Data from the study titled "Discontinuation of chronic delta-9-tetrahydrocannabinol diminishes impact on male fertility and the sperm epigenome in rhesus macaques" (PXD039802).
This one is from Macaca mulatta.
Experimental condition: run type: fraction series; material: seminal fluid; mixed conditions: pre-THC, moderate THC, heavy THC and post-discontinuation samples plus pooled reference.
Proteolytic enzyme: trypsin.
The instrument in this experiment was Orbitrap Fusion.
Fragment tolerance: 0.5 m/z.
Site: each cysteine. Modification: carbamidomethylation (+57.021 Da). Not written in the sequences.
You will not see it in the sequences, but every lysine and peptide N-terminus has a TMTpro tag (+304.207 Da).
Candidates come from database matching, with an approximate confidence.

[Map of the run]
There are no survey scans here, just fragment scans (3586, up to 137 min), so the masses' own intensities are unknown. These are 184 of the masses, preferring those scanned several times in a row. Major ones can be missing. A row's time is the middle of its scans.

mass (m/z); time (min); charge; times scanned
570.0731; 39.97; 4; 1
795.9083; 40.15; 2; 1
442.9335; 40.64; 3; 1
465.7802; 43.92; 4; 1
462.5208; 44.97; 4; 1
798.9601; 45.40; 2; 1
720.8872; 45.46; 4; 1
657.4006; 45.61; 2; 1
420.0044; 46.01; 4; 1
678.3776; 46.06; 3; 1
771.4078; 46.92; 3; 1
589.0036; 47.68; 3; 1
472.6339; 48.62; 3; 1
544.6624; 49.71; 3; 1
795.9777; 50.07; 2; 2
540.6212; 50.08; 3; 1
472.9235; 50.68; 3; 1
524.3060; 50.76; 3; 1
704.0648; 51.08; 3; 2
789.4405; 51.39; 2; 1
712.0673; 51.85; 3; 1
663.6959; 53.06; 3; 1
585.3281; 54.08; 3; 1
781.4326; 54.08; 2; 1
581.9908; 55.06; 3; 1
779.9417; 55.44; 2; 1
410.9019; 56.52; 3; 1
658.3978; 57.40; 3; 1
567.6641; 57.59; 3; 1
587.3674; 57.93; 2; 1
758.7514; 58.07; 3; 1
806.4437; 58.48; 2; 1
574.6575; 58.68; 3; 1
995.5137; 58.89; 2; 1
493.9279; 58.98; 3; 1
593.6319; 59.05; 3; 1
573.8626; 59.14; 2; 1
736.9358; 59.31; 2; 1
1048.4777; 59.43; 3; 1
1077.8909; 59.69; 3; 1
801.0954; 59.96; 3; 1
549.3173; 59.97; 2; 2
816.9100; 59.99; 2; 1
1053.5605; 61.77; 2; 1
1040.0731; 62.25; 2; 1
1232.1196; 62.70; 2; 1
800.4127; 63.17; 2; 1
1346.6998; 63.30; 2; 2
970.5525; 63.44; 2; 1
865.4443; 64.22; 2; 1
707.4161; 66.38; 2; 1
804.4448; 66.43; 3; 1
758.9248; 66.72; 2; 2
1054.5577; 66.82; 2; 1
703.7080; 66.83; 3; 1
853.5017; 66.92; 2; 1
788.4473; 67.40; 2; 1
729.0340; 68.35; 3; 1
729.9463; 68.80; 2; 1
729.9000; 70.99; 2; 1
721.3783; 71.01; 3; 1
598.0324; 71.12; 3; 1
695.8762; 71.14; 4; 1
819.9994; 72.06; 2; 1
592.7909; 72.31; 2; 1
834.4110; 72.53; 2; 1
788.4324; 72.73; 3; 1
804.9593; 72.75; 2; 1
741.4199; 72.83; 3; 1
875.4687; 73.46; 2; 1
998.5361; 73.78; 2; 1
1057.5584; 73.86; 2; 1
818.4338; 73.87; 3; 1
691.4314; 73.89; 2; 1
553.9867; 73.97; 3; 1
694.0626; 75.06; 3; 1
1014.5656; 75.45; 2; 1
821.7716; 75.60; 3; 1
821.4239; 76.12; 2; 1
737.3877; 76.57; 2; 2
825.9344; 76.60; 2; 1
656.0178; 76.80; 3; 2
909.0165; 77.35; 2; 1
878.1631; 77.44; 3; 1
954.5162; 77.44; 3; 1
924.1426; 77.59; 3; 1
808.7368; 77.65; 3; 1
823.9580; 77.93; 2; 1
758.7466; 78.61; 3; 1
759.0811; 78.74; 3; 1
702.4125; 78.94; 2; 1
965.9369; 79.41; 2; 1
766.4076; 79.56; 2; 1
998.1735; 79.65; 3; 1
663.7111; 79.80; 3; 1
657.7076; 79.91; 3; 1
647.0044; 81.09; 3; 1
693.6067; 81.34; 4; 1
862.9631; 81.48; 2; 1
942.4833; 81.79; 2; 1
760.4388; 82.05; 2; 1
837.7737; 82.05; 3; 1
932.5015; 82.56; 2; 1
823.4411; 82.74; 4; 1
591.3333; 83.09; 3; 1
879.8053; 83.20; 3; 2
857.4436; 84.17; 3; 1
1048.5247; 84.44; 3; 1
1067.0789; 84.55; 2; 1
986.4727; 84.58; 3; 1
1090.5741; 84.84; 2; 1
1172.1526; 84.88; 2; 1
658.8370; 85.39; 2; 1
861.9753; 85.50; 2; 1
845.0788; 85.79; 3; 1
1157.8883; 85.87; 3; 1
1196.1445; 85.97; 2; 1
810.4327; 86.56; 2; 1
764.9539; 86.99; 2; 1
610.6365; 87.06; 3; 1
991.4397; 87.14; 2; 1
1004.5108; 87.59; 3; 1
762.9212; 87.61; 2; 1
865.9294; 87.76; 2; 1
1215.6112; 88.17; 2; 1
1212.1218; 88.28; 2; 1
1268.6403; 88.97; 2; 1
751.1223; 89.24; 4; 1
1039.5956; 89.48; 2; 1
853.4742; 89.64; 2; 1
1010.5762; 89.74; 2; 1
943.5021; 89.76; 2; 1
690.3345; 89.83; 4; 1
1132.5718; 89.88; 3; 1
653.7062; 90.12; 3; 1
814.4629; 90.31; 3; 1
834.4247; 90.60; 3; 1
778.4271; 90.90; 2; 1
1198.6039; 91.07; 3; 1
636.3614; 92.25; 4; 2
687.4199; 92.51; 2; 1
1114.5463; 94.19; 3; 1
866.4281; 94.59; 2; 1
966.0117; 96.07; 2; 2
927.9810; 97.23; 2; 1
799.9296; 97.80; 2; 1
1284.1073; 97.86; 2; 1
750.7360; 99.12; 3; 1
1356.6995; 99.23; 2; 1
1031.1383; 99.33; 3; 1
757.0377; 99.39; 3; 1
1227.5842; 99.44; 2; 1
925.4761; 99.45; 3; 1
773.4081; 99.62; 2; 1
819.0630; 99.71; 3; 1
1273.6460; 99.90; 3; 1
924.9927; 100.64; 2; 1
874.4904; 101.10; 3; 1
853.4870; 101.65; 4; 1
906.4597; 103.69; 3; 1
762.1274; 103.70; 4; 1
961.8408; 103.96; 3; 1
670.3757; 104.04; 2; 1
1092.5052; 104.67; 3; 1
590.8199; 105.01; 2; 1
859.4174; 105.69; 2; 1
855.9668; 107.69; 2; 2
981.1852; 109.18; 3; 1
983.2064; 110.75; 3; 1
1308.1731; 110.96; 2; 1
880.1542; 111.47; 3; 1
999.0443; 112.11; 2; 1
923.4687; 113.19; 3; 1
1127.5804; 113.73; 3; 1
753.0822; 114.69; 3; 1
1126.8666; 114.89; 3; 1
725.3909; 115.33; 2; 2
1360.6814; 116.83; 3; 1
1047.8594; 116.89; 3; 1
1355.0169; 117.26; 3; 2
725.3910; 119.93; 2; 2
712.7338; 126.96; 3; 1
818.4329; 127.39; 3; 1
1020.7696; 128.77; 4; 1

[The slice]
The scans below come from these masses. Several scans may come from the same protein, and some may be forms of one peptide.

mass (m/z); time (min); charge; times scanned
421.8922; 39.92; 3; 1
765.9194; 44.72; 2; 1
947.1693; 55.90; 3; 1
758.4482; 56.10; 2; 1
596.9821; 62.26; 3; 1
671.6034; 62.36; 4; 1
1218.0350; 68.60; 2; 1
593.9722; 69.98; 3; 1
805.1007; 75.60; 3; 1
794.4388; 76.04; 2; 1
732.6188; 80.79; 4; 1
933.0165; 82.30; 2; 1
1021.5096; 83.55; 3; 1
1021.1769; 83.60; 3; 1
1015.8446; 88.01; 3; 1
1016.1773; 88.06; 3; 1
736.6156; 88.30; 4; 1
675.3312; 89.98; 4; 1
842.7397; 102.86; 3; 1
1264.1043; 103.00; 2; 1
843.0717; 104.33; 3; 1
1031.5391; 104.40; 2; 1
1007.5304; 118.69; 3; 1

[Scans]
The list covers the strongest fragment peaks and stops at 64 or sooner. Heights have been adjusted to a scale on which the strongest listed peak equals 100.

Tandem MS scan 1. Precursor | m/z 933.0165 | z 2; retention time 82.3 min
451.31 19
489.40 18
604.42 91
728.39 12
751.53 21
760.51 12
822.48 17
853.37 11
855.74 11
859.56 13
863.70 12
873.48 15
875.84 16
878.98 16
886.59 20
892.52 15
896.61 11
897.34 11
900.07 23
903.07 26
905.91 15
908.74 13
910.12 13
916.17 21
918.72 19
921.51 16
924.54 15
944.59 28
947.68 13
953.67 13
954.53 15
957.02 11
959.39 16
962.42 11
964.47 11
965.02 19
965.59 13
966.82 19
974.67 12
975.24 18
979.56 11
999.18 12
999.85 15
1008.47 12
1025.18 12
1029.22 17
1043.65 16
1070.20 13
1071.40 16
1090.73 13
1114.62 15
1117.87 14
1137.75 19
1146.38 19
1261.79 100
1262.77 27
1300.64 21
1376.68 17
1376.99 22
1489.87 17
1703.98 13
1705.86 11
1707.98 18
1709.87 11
Best candidate: ALDFAVSEYNK
Estimated confidence: firm, 99%
Other candidates: none close
Fragment matches: 451.31 (y1); 489.40 (b2); 604.42 (b3); 728.39 (y3); 751.53 (b4); 822.48 (b5); 921.51 (b6); 944.59 (y5); 1008.47 (b7); 1043.65 (y6); 1114.62 (y7); 1137.75 (b8); 1261.79 (y8); 1262.77 (y8 isotope); 1300.64 (b9); 1376.99 (y9); 1489.87 (y10)

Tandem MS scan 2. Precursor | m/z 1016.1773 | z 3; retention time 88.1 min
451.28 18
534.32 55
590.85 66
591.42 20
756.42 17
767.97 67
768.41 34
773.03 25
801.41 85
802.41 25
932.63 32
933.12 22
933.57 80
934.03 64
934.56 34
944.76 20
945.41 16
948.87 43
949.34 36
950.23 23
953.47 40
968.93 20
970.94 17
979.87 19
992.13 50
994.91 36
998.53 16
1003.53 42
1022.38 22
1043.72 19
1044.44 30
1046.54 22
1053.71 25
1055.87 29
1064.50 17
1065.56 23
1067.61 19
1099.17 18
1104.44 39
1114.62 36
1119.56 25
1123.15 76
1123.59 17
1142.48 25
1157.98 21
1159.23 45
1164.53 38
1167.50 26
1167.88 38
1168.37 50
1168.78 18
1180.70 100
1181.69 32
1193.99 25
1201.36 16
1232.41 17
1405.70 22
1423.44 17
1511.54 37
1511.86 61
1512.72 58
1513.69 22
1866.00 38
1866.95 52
Best candidate: NHNGLLNLPQEPYSFSEPAQQAMR with an M+1 precursor
Estimated confidence: fair, 75%
Other candidates: none of these (speculative, 25%)
Fragment matches: 534.32 (b7++); 590.85 (b8++); 756.42 (y13++); 767.97 (b11++); 801.41 (y7); 802.41 (y7 isotope); 932.63 (b14-H2O++); 933.57 (y16++); 953.47 (b6); 1067.61 (b7); 1123.15 (b17++); 1164.53 (y10); 1180.70 (b8); 1181.69 (b8 isotope); 1405.70 (b10); 1511.86 (y13); 1512.72 (y13 isotope); 1866.00 (y16); 1866.95 (y16 isotope)

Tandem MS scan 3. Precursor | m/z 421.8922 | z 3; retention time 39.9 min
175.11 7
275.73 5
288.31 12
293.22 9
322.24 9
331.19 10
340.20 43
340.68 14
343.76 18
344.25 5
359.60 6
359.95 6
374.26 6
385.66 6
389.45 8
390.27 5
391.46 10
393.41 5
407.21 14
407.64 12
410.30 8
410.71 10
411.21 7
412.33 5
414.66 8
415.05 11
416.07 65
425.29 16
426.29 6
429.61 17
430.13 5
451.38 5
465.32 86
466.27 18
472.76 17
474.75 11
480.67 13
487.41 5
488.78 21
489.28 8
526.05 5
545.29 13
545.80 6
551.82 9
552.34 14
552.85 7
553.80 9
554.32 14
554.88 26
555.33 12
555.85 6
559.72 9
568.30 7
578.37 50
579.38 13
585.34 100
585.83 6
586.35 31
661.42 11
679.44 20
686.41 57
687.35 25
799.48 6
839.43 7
Best candidate: CITCHLR
Estimated confidence: firm, 99%
Other candidates: none close
Fragment matches: 175.11 (y1); 288.31 (y2); 293.22 (y4++); 340.20 (b3++); 343.76 (y5++); 391.46 (y6-H2O++); 416.07 (precursor-H2O+++); 425.29 (y3); 426.29 (y3 isotope); 465.32 (b1); 466.27 (b1 isotope); 488.78 (b5++); 545.29 (b6++); 568.30 (y4-NH3); 578.37 (b2); 579.38 (b2 isotope); 585.34 (y4); 661.42 (b3-H2O); 679.44 (b3); 686.41 (y5); 687.35 (y5 isotope); 799.48 (y6); 839.43 (b4)

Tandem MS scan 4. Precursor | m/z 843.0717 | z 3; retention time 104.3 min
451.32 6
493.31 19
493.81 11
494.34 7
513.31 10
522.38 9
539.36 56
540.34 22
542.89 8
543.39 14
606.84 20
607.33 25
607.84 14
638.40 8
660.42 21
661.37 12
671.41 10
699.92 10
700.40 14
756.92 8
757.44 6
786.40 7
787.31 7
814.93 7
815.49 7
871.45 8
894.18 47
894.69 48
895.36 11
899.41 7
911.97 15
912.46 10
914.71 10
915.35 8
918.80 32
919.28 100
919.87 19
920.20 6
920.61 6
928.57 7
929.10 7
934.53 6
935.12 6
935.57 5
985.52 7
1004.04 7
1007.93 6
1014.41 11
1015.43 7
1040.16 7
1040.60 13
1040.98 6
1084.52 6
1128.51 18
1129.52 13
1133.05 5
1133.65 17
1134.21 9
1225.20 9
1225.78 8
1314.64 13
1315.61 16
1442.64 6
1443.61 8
Best candidate: AHFPLDVQ[Deamidated]WNDLDYMDSR
Estimated confidence: speculative, 35%
Other candidates: AHFPLDVQWNDLDYMDSR with an M+1 precursor (speculative, 35%); AHFPLDVQWN[Deamidated]DLDYMDSR (speculative, 25%)
Fragment matches (top candidate): 493.31 (b6++); 513.31 (b2); 542.89 (b7++); 607.33 (b8++); 660.42 (b3); 661.37 (b3 isotope); 671.41 (y5); 700.40 (b9++); 786.40 (y6); 814.93 (b11++); 871.45 (b12++); 899.41 (y7); 929.10 (b13++); 934.53 (y15++); 985.52 (b6); 1007.93 (y16++); 1014.41 (y8); 1015.43 (y8 isotope); 1084.52 (b7); 1128.51 (y9); 1129.52 (y9 isotope); 1133.65 (b16++); 1314.64 (y10); 1443.61 (y11)

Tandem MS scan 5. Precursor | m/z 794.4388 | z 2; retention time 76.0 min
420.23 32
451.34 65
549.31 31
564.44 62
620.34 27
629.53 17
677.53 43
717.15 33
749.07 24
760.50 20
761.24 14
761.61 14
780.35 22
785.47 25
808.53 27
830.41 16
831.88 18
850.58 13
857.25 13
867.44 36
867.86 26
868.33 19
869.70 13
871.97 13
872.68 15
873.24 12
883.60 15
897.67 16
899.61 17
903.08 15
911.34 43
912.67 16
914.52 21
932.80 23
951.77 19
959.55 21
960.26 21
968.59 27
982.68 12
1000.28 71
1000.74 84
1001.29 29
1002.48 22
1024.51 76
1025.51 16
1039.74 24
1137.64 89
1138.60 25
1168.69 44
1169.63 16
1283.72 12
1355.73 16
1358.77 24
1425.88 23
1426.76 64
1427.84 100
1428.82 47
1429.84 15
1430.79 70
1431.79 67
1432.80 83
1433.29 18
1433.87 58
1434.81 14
Best candidate: DEACMLLK
Estimated confidence: firm, 99%
Other candidates: none close
Fragment matches: 420.23 (b1); 451.34 (y1); 549.31 (b2); 564.44 (y2); 620.34 (b3); 677.53 (y3); 780.35 (b4); 785.47 (precursor-H2O++); 808.53 (y4); 911.34 (b5); 968.59 (y5); 1024.51 (b6); 1025.51 (b6 isotope); 1039.74 (y6); 1137.64 (b7); 1138.60 (b7 isotope); 1168.69 (y7); 1169.63 (y7 isotope)

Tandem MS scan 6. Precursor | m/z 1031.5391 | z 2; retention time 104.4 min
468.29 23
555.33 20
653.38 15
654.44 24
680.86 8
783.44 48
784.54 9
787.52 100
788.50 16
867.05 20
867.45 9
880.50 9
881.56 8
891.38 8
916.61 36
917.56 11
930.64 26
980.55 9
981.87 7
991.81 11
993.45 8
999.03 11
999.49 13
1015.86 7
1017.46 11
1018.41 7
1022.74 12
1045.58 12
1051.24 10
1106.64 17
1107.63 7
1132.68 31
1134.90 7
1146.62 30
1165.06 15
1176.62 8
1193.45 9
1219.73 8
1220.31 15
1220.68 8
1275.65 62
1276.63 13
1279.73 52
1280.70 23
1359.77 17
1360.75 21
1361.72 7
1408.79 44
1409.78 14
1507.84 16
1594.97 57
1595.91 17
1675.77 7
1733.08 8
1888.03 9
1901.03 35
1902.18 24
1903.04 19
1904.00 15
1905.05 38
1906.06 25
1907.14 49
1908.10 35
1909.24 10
Best candidate: YSVEFSEEPFGVIVR
Estimated confidence: good, 90%
Other candidates: none close
Fragment matches: 468.29 (b1); 555.33 (b2); 654.44 (b3); 783.44 (b4); 784.54 (b4 isotope); 787.52 (y7); 788.50 (y7 isotope); 916.61 (y8); 917.56 (y8 isotope); 930.64 (b5); 999.49 (b6-H2O); 1017.46 (b6); 1018.41 (b6 isotope); 1022.74 (precursor-H2O++); 1045.58 (y9); 1132.68 (y10); 1146.62 (b7); 1275.65 (b8); 1276.63 (b8 isotope); 1279.73 (y11); 1280.70 (y11 isotope); 1408.79 (y12); 1409.78 (y12 isotope); 1507.84 (y13); 1594.97 (y14); 1595.91 (y14 isotope); 1675.77 (b12); 1888.03 (b14)

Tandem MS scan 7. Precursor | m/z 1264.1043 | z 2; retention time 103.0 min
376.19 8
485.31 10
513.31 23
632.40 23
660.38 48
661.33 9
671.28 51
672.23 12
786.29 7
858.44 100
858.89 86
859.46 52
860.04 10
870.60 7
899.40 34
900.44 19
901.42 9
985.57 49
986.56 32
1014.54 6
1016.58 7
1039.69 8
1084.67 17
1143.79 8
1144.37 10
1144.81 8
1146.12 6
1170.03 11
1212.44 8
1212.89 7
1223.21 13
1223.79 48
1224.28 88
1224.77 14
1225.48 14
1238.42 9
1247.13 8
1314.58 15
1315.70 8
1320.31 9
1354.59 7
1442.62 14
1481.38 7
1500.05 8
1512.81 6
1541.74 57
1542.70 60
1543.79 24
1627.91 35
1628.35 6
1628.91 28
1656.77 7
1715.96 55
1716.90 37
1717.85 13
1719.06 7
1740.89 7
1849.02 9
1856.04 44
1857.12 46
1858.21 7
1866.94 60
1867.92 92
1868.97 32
Best candidate: AHFPLDVQWNDLDYMDSR with an M+1 precursor
Estimated confidence: firm, 99%
Other candidates: none close
Fragment matches: 376.19 (b1); 485.31 (a2); 513.31 (b2); 632.40 (a3); 660.38 (b3); 661.33 (b3 isotope); 671.28 (y5); 672.23 (y5 isotope); 786.29 (y6); 870.60 (b5); 899.40 (y7); 900.44 (y7 isotope); 985.57 (b6); 986.56 (b6 isotope); 1014.54 (y8); 1084.67 (b7); 1212.89 (b8); 1314.58 (y10); 1315.70 (y10 isotope); 1442.62 (y11); 1512.81 (b10); 1541.74 (y12); 1542.70 (y12 isotope); 1627.91 (b11); 1656.77 (y13); 1740.89 (b12); 1856.04 (b13); 1857.12 (b13 isotope); 1866.94 (y15)

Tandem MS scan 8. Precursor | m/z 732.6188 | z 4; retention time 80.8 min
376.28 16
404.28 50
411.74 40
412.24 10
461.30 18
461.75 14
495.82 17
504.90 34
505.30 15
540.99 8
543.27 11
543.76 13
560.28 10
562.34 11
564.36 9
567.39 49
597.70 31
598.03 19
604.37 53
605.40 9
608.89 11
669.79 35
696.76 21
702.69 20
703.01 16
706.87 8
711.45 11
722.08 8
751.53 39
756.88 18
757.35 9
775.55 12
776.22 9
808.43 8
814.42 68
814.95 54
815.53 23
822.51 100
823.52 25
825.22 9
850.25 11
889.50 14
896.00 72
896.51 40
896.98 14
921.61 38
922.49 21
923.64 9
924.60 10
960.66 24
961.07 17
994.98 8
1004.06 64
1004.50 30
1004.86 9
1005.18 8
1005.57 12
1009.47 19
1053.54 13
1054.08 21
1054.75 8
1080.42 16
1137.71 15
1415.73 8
Against scan 1, this peptide measures about 1062.43 Da heavier. Recurring here: scan 1's b3, b4, b5, b6 and b8.
Best candidate: ALDFAVSEYN[Deamidated]KASNDMYHSR
Estimated confidence: firm, 99%
Other candidates: none close
Fragment matches: 376.28 (b1); 411.74 (b5++); 461.30 (a2 or b6++); 504.90 (b7++ or y10+++); 540.99 (y9++); 562.34 (y4); 597.70 (y12+++); 604.37 (b3); 605.40 (b3 isotope); 669.79 (y14+++); 703.01 (y15+++); 751.53 (b4); 756.88 (y10++); 775.55 (y17+++); 808.43 (y6); 814.42 (y11++); 822.51 (b5); 823.52 (b5 isotope); 896.00 (y12++); 921.61 (b6); 922.49 (y7); 923.64 (y7 isotope); 924.60 (b11++); 1009.47 (y8); 1053.54 (y15++); 1080.42 (y9); 1137.71 (b8); 1415.73 (b10)

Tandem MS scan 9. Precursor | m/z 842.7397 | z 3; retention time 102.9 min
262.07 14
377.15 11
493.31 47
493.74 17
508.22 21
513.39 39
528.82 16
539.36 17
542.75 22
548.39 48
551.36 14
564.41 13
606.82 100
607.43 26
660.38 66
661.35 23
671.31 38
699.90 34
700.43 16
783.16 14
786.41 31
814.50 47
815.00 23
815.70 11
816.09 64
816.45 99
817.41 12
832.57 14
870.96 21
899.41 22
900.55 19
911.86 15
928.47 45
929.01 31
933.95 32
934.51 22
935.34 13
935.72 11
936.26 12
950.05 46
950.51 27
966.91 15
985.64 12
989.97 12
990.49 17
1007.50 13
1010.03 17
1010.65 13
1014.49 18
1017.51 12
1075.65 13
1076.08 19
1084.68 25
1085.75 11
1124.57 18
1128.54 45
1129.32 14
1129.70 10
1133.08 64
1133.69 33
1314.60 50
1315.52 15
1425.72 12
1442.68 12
Best candidate: AHFPLDVQWNDLDYMDSR
Estimated confidence: firm, 99%
Other candidates: none close
Fragment matches: 262.07 (y2); 377.15 (y3); 493.31 (b6++); 508.22 (y4); 513.39 (b2); 606.82 (b8++); 660.38 (b3); 661.35 (b3 isotope); 671.31 (y5); 699.90 (b9++); 786.41 (y6); 814.50 (b11++); 870.96 (b12++); 899.41 (y7); 928.47 (b13++); 933.95 (y15++); 985.64 (b6); 1007.50 (y16++); 1010.03 (b14++); 1014.49 (y8); 1075.65 (b15++); 1084.68 (b7); 1085.75 (b7 isotope); 1128.54 (y9); 1133.08 (b16++); 1314.60 (y10); 1315.52 (y10 isotope); 1442.68 (y11)

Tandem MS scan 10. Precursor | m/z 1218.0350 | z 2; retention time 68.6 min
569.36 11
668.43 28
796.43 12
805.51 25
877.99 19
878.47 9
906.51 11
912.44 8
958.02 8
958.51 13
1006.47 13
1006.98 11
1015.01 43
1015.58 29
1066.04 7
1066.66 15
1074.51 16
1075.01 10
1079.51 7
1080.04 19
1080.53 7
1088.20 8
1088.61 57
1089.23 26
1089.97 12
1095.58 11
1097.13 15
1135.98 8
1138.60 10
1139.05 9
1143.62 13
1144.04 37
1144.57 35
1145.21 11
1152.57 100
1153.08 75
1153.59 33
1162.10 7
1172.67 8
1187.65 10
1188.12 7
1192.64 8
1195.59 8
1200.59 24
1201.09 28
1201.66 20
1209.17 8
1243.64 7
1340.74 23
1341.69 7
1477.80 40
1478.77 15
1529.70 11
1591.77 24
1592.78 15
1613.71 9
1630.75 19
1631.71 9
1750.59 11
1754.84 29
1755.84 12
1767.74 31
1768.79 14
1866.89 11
Best candidate: TYVHTCCNHNYCNFQL
Estimated confidence: firm, 99%
Other candidates: none close
Fragment matches: 569.36 (b2); 668.43 (b3); 796.43 (b10++); 805.51 (b4); 877.99 (b11++); 906.51 (b5); 958.02 (b12++); 958.51 (y7); 1015.01 (b13++); 1015.58 (y15++); 1066.66 (b6); 1079.51 (b14-H2O++); 1088.61 (b14++); 1095.58 (y8); 1152.57 (b15++); 1192.64 (y9-NH3); 1209.17 (precursor-H2O++); 1340.74 (b8); 1341.69 (b8 isotope); 1477.80 (b9); 1478.77 (b9 isotope); 1529.70 (y11); 1591.77 (b10); 1592.78 (b10 isotope); 1613.71 (y12-NH3); 1630.75 (y12); 1631.71 (y12 isotope); 1754.84 (b11); 1755.84 (b11 isotope); 1767.74 (y13); 1768.79 (y13 isotope); 1866.89 (y14)

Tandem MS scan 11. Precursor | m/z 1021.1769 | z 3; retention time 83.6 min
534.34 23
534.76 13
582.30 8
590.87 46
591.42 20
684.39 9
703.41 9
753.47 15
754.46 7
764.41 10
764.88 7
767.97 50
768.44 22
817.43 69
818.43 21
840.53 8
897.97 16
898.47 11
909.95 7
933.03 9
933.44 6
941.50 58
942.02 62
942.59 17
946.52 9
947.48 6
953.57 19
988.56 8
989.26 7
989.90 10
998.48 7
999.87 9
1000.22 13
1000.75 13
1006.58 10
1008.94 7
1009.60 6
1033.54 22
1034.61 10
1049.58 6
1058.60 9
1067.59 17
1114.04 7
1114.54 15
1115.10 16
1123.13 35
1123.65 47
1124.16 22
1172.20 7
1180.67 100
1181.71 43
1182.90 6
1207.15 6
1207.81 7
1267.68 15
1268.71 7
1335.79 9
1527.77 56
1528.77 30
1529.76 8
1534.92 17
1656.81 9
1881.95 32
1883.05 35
Best candidate: NHNGLLNLPQEPYSFSEPAQQAM[Oxidation]R
Estimated confidence: firm, 99%
Other candidates: none close
Fragment matches: 534.34 (b7++); 590.87 (b8++ or y10++); 703.41 (b10++ or y6-NH3); 764.41 (y13++); 767.97 (b11++); 817.43 (y7); 818.43 (y7 isotope); 840.53 (b5); 897.97 (b13++); 941.50 (y16++ or b14++); 946.52 (y8); 947.48 (y8 isotope); 953.57 (b6); 1033.54 (y9); 1034.61 (y9 isotope); 1058.60 (b16++); 1067.59 (b7); 1114.04 (b17-H2O++); 1123.13 (b17++); 1180.67 (y10 or b8); 1207.15 (b19++); 1267.68 (y11); 1268.71 (y11 isotope); 1527.77 (y13); 1528.77 (y13 isotope); 1534.92 (b11); 1656.81 (y14); 1881.95 (y16 or b14)

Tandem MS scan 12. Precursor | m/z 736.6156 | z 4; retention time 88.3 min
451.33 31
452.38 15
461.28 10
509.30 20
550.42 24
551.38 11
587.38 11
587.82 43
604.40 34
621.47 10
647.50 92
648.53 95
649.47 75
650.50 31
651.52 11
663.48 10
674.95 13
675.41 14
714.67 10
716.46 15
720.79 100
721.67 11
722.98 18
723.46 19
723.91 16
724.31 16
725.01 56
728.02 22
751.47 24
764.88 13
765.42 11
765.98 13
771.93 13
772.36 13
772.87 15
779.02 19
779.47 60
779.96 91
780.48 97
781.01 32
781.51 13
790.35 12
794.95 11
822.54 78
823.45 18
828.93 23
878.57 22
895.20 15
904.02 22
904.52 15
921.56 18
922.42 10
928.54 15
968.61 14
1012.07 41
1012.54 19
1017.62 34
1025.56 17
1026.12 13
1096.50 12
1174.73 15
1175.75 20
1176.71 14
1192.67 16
Against scan 8, the neutral mass is about 15.99 Da heavier. The peaks in common include that scan's b3, b4 and b6. Shifted by that mass, divided by the ion's charge: scan 8's y8 to 1025.56, y9 to 1096.50, y10++ to 764.88, y12++ to 904.02.
Best candidate: ALDFAVSEYN[Deamidated]KASNDM[Oxidation]YHSR
Estimated confidence: fair, 65%
Other candidates: ALDFAVSEYNKASN[Deamidated]DM[Oxidation]YHSR (speculative, 10%); none of these (speculative, 25%)
The doubt is over which residue is modified.
Fragment matches (top candidate): 461.28 (a2 or b6++); 604.40 (b3); 751.47 (b4); 764.88 (y10++); 822.54 (b5 or y11++); 904.02 (y12++); 921.56 (b6); 922.42 (b6 isotope); 968.61 (y13++); 1012.07 (y14++); 1025.56 (y8); 1096.50 (y9)

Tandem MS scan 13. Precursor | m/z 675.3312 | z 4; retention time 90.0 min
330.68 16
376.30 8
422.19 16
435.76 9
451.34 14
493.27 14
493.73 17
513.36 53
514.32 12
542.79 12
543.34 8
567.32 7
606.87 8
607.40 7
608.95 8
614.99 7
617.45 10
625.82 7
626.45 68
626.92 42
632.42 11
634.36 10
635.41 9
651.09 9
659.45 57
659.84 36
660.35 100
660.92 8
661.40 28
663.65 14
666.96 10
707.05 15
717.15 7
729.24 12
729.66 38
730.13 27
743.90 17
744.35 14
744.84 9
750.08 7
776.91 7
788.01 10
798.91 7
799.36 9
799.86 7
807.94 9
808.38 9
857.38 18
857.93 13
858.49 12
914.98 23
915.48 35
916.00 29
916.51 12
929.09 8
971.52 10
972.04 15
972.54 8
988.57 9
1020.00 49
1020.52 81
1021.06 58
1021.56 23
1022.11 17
Compared with scan 9, this peptide measures about 172.10 Da heavier. The peaks in common include scan 9's b2, b3, b6++ and b8++. Shifted by that mass, divided by the ion's charge: scan 9's y15++ to 1020.00 (y16++ here).
Best candidate: AHFPLDVQWNDLDYM[Oxidation]DSRR
Estimated confidence: firm, 99%
Other candidates: none close
Fragment matches: 330.68 (b3++); 376.30 (b1); 435.76 (b5++); 493.27 (b6++); 513.36 (b2); 514.32 (b2 isotope); 542.79 (b7++); 606.87 (b8++); 632.42 (a3); 651.09 (y10++); 660.35 (b3); 729.66 (y17+++); 743.90 (y11++); 798.91 (y12-H2O++); 807.94 (y12++); 857.38 (y13++); 914.98 (y14++); 971.52 (y15++); 1020.00 (y16++)

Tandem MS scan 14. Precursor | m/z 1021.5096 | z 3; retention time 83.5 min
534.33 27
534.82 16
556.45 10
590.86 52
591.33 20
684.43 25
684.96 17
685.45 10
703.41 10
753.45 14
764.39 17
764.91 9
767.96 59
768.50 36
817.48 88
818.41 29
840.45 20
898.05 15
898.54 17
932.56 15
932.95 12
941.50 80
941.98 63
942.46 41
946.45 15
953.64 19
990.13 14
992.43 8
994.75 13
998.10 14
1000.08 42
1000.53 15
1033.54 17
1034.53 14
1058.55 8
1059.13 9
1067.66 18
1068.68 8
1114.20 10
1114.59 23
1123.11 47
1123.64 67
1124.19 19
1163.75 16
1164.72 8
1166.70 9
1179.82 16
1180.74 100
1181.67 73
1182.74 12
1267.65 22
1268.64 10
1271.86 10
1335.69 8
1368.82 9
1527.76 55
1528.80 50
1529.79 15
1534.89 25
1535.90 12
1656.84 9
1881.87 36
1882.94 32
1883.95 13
Best candidate: NHNGLLN[Deamidated]LPQEPYSFSEPAQQAM[Oxidation]R
Estimated confidence: tentative, 40%
Other candidates: NHNGLLNLPQEPYSFSEPAQQAM[Oxidation]R with an M+1 precursor (speculative, 30%); NHN[Deamidated]GLLNLPQEPYSFSEPAQQAM[Oxidation]R (speculative, 15%); none of these (speculative, 15%)
Fragment matches (top candidate): 534.82 (b7++); 556.45 (b2); 590.86 (y10++); 703.41 (y6-NH3); 764.39 (y13++); 768.50 (b11++); 817.48 (y7); 818.41 (y7 isotope); 840.45 (b5); 898.54 (b13++); 932.56 (y16-H2O++); 941.50 (y16++); 946.45 (y8); 953.64 (b6); 998.10 (y17++); 1033.54 (y9); 1059.13 (b16++); 1068.68 (b7); 1114.59 (b17-H2O++); 1123.64 (b17++); 1180.74 (y10); 1267.65 (y11); 1268.64 (y11 isotope); 1271.86 (b20++); 1335.69 (b21++); 1527.76 (y13); 1528.80 (y13 isotope); 1656.84 (y14); 1881.87 (y16); 1882.94 (y16 isotope)

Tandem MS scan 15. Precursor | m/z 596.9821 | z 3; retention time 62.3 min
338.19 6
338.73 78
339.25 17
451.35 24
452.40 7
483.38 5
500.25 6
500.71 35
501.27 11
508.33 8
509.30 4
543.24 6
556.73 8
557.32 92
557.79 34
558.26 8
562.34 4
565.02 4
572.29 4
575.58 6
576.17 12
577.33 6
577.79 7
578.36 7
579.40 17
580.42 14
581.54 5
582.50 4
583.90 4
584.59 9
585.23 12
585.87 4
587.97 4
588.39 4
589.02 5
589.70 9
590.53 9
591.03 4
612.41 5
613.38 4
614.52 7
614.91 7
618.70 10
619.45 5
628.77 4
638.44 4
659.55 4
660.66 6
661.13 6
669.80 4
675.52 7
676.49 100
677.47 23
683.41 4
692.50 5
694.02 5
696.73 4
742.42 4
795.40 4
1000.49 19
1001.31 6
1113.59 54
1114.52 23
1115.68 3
Best candidate: M[Oxidation]CAMEGLPQK
Estimated confidence: fair, 65%
Other candidates: MCAM[Oxidation]EGLPQK (speculative, 30%)
The doubt is over which residue is modified.
Fragment matches (top candidate): 338.73 (y3++); 451.35 (y1); 500.71 (b6++); 557.32 (b7++); 579.40 (y2); 589.70 (y8++); 612.41 (b2); 676.49 (y3); 677.47 (y3 isotope); 683.41 (b3); 1000.49 (b6); 1001.31 (b6 isotope); 1113.59 (b7); 1114.52 (b7 isotope)

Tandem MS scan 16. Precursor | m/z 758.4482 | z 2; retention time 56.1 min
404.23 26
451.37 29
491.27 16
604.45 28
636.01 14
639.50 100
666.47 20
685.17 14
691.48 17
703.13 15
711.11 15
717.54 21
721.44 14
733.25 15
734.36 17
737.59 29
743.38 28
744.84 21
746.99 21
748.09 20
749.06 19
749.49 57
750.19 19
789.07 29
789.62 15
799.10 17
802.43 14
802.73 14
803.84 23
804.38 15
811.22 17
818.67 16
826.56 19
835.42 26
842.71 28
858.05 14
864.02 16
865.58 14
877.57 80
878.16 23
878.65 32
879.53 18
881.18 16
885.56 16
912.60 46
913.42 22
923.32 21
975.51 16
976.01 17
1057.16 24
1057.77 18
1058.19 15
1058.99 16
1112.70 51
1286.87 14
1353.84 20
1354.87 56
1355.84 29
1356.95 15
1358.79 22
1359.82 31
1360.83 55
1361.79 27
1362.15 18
Best candidate: VSLSGMWK
Estimated confidence: firm, 99%
Other candidates: none close
Fragment matches: 404.23 (b1); 451.37 (y1); 491.27 (b2); 604.45 (b3); 691.48 (b4); 749.49 (precursor-H2O++); 912.60 (y5); 913.42 (y5 isotope); 1112.70 (y7)

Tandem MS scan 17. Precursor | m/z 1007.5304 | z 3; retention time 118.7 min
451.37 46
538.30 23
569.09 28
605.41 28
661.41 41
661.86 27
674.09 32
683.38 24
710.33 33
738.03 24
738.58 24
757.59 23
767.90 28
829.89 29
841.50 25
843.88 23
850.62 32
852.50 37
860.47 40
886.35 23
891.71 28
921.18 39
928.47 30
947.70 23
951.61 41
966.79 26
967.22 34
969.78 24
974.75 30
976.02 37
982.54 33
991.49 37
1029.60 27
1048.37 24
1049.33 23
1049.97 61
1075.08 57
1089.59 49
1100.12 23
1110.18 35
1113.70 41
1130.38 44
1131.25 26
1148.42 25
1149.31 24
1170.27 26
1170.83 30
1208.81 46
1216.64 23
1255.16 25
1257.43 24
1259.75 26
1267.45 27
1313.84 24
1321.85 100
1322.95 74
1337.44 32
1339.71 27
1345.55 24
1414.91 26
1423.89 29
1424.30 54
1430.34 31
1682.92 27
Best candidate: GTLYIVEQIPTYVEYSEQTDVLR
Estimated confidence: good, 90%
Other candidates: none close
Fragment matches: 850.62 (y14++); 852.50 (b5); 860.47 (y7); 891.71 (b13++); 951.61 (b6); 1208.81 (b8); 1321.85 (b9); 1322.95 (b9 isotope); 1414.91 (b22-H2O++); 1423.89 (b22++); 1682.92 (b12)

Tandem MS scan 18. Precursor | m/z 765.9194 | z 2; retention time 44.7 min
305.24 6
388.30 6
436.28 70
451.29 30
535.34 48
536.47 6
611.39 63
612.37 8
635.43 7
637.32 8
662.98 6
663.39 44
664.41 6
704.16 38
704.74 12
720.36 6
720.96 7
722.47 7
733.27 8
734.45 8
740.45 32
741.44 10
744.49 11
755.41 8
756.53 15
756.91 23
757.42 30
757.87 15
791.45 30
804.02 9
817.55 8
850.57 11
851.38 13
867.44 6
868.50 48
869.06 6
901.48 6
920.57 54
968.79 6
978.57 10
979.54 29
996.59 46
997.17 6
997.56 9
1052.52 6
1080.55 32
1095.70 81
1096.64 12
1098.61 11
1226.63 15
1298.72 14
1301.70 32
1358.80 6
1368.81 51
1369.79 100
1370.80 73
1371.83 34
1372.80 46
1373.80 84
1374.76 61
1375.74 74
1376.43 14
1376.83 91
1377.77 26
Best candidate: MVQQECK
Estimated confidence: firm, 99%
Other candidates: none close
Fragment matches: 436.28 (b1); 451.29 (y1); 535.34 (b2); 536.47 (b2 isotope); 611.39 (y2); 612.37 (y2 isotope); 635.43 (a3); 663.39 (b3); 664.41 (b3 isotope); 722.47 (y3-H2O); 740.45 (y3); 741.44 (y3 isotope); 756.91 (precursor-H2O++); 791.45 (b4); 850.57 (y4-H2O); 851.38 (y4-NH3); 868.50 (y4); 920.57 (b5); 978.57 (y5-H2O); 979.54 (y5-NH3); 996.59 (y5); 1052.52 (a6); 1080.55 (b6); 1095.70 (y6); 1096.64 (y6 isotope)

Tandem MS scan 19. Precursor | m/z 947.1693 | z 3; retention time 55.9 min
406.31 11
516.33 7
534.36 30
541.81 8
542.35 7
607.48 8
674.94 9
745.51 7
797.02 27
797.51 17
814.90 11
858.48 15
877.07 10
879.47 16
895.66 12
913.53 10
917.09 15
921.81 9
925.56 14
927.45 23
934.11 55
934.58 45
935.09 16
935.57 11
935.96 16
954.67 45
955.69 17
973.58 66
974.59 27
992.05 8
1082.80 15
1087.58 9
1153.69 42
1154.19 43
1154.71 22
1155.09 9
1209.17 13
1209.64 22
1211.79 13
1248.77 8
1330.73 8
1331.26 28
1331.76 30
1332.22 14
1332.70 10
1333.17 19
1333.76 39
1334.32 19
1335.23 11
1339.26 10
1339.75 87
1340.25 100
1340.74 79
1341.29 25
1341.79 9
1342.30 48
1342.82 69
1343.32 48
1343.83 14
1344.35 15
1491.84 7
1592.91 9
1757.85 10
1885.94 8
Best candidate: TQPNLDNCPFHEQPHLKR
Estimated confidence: firm, 99%
Other candidates: none close
Fragment matches: 406.31 (b1); 516.33 (b2-H2O); 534.36 (b2); 541.81 (y6++); 607.48 (y2); 674.94 (y8++); 745.51 (b4); 797.02 (y10++); 814.90 (b11++); 858.48 (b5); 877.07 (y11++); 879.47 (b12++); 934.11 (y12++); 954.67 (y5); 955.69 (y5 isotope); 973.58 (b6); 974.59 (b6 isotope); 1082.80 (y6); 1087.58 (b7); 1153.69 (y16++); 1211.79 (y7); 1330.73 (y8-H2O); 1331.76 (y8-NH3); 1333.17 (b17++); 1491.84 (b10); 1592.91 (y10); 1757.85 (b12); 1885.94 (b13)

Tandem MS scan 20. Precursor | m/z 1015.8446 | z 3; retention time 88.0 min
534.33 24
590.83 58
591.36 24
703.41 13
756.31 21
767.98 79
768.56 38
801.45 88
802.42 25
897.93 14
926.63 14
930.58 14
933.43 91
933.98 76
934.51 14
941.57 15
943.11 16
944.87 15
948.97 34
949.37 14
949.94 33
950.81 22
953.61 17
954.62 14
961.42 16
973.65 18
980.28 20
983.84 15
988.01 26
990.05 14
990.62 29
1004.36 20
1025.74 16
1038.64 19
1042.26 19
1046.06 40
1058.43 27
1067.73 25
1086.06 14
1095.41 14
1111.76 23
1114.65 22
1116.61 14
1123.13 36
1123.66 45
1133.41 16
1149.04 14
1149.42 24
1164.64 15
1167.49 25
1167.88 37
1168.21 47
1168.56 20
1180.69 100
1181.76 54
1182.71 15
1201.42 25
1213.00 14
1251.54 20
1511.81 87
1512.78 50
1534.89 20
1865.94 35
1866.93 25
Against scan 11, the neutral mass is about 16.00 Da lighter. Shared peaks include scan 11's b6, b7, b7++, b11, b11++, b13++ and b17++. Shifted by that mass, divided by the ion's charge: that scan's y7 to 801.45, y8 to 930.58, y11 to 1251.54, y13 to 1511.81, y13++ to 756.31.
Best candidate: NHNGLLNLPQEPYSFSEPAQQAMR
Estimated confidence: good, 90%
Other candidates: none close
Fragment matches: 534.33 (b7++); 590.83 (b8++); 703.41 (b10++); 756.31 (y13++); 767.98 (b11++); 801.45 (y7); 802.42 (y7 isotope); 897.93 (b13++); 930.58 (y8); 933.43 (y16++); 941.57 (b14++); 953.61 (b6); 990.05 (y17++); 1067.73 (b7); 1123.13 (b17++); 1164.64 (y10); 1180.69 (b8); 1181.76 (b8 isotope); 1251.54 (y11); 1511.81 (y13); 1512.78 (y13 isotope); 1534.89 (b11); 1865.94 (y16); 1866.93 (y16 isotope)

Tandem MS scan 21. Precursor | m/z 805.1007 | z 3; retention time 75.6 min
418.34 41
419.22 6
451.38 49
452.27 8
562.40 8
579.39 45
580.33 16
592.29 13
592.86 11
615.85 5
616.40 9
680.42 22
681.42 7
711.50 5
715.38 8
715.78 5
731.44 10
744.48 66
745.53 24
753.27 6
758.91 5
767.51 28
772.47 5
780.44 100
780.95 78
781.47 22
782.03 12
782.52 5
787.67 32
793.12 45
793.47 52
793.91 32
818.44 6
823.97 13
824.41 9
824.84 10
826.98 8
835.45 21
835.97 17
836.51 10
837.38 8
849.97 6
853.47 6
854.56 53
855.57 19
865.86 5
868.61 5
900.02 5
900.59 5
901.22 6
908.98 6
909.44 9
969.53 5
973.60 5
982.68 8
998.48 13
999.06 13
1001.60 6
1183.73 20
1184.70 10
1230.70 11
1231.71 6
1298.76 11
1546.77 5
Best candidate: LPTQPQDVDNFSSTQK
Estimated confidence: firm, 99%
Other candidates: none close
Fragment matches: 418.34 (b1); 419.22 (b1 isotope); 451.38 (y1); 452.27 (y1 isotope); 562.40 (y2-NH3); 579.39 (y2); 580.33 (y2 isotope); 592.29 (b8++); 615.85 (y8++); 616.40 (b3); 680.42 (y3); 681.42 (y3 isotope); 744.48 (b4); 745.53 (b4 isotope); 767.51 (y4); 780.44 (b11++); 823.97 (b12++); 835.45 (y12++); 854.56 (y5); 855.57 (y5 isotope); 908.98 (b14-H2O++); 969.53 (b6); 998.48 (y15++); 1001.60 (y6); 1183.73 (b8); 1184.70 (b8 isotope); 1230.70 (y8); 1231.71 (y8 isotope); 1298.76 (b9)

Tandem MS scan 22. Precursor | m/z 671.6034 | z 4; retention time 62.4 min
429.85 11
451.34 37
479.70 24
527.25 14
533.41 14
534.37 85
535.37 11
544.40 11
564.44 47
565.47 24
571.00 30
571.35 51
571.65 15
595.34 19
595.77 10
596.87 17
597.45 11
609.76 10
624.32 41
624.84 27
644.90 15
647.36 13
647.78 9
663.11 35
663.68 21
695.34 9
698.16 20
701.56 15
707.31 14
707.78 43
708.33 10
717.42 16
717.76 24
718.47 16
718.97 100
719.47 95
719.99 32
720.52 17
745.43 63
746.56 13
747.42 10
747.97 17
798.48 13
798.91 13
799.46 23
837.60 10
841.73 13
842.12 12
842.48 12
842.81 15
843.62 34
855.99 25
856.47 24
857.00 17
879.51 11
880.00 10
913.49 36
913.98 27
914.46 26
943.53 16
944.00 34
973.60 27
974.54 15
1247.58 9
Relative to scan 19, this peptide measures about 156.10 Da lighter. Shared peaks include scan 19's b2, b4, b6 and b12++. Shifted by that mass, divided by the ion's charge: that scan's y2 to 451.34 (y1 here), y5 to 798.48 (y4 here), y8++ to 596.87 (y7++ here), y10++ to 718.97 (y9++ here), y11++ to 798.91 (y10++ here).
Best candidate: TQPNLDNCPFHEQPHLK
Estimated confidence: firm, 99%
Other candidates: none close
Fragment matches: 451.34 (y1); 534.37 (b2); 535.37 (b2 isotope); 564.44 (y2); 571.35 (y11+++); 596.87 (y7++); 624.32 (b8++); 701.56 (y3); 717.42 (a4 or y15+++); 718.97 (y9++); 745.43 (b4); 798.48 (y4); 798.91 (y10++); 855.99 (y11++); 879.51 (b12++); 913.49 (y12++); 943.53 (b13++); 973.60 (b6); 974.54 (b6 isotope); 1247.58 (b8)

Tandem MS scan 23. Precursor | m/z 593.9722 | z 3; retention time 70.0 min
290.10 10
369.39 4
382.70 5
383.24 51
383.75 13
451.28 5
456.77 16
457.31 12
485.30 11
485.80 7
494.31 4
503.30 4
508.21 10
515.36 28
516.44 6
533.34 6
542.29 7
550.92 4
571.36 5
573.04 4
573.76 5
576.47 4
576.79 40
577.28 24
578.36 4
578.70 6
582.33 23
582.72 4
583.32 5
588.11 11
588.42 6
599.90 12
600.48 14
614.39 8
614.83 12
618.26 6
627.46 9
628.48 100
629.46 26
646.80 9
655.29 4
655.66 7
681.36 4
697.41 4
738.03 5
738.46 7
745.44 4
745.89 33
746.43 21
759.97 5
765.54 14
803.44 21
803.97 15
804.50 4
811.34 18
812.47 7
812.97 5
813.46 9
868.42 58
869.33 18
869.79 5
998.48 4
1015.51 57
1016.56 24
Best candidate: PLIHFGNDYEDR
Estimated confidence: firm, 99%
Other candidates: none close
Fragment matches: 290.10 (y2); 383.24 (b4++); 456.77 (b5++); 485.30 (b6++); 508.21 (y8++); 515.36 (b2); 516.44 (b2 isotope); 542.29 (b7++); 576.79 (y9++); 582.33 (y4); 588.11 (precursor-H2O+++); 599.90 (b8++); 600.48 (a3); 628.48 (b3); 629.46 (b3 isotope); 697.41 (y5); 745.89 (b10++); 765.54 (b4); 803.44 (b11++); 811.34 (y6); 812.47 (y6 isotope); 868.42 (y7); 869.33 (y7 isotope); 1015.51 (y8); 1016.56 (y8 isotope)

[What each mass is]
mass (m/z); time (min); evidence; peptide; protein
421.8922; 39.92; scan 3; CITCHLR; PATE3
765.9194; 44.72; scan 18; MVQQECK; AFM
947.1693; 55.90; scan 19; TQPNLDNCPFHEQPHLKR; CST3
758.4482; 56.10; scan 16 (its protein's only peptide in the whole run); VSLSGMWK; HOMER1 (rests on one peptide)
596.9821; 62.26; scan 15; M[Oxidation]CAMEGLPQK (site uncertain); AFM
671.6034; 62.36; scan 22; TQPNLDNCPFHEQPHLK; CST3
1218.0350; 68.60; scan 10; TYVHTCCNHNYCNFQL; PATE3
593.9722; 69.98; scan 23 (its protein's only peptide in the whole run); PLIHFGNDYEDR; PRNP (rests on one peptide)
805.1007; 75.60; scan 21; LPTQPQDVDNFSSTQK; AFM
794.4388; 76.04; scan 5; DEACMLLK; PATE3
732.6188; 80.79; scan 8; ALDFAVSEYN[Deamidated]KASNDMYHSR; CST3
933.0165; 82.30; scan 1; ALDFAVSEYNK; CST3
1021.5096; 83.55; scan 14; NHNGLLN[Deamidated]LPQEPYSFSEPAQQAM[Oxidation]R (modification uncertain); GAA
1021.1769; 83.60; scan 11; NHNGLLNLPQEPYSFSEPAQQAM[Oxidation]R; GAA
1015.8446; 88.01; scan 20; NHNGLLNLPQEPYSFSEPAQQAMR; GAA
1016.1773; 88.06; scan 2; NHNGLLNLPQEPYSFSEPAQQAMR with an M+1 precursor (uncertain); GAA, if the peptide is right
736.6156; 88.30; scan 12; ALDFAVSEYN[Deamidated]KASNDM[Oxidation]YHSR (uncertain); CST3, if the peptide is right
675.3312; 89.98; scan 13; AHFPLDVQWNDLDYM[Oxidation]DSRR; GAA
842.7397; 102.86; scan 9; AHFPLDVQWNDLDYMDSR; GAA
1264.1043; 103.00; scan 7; AHFPLDVQWNDLDYMDSR with an M+1 precursor; GAA
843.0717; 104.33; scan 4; AHFPLDVQ[Deamidated]WNDLDYMDSR (modification uncertain); GAA
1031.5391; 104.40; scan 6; YSVEFSEEPFGVIVR; GAA
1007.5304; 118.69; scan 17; GTLYIVEQIPTYVEYSEQTDVLR; PLBD1

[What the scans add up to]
- Scans 1, 8, 19 and 22: 4 peptides of Cystatin-C (CST3, O19092). These scans cover residues 52-71 and 102-119 of its 146 residues. Scan 12 may belong here too.
- Scans 3, 5 and 10: 3 peptides of Prostate and testis expressed 3 (PATE3, A0A5F8A9N5). These scans cover residues 23-29, 47-54 and 83-98 of its 98 residues.
- Scans 4, 6, 7, 9, 11, 13, 14 and 20: 4 peptides of Lysosomal alpha-glucosidase (GAA, F7AD90). These scans cover residues 209-223, 394-412 and 673-696 of its 952 residues. Scan 2 may belong here too.
- Scans 15, 18 and 21: 3 peptides of Afamin (AFM, A0A5F7ZHW4). These scans cover residues 22-37, 98-107 and 411-417 of its 607 residues.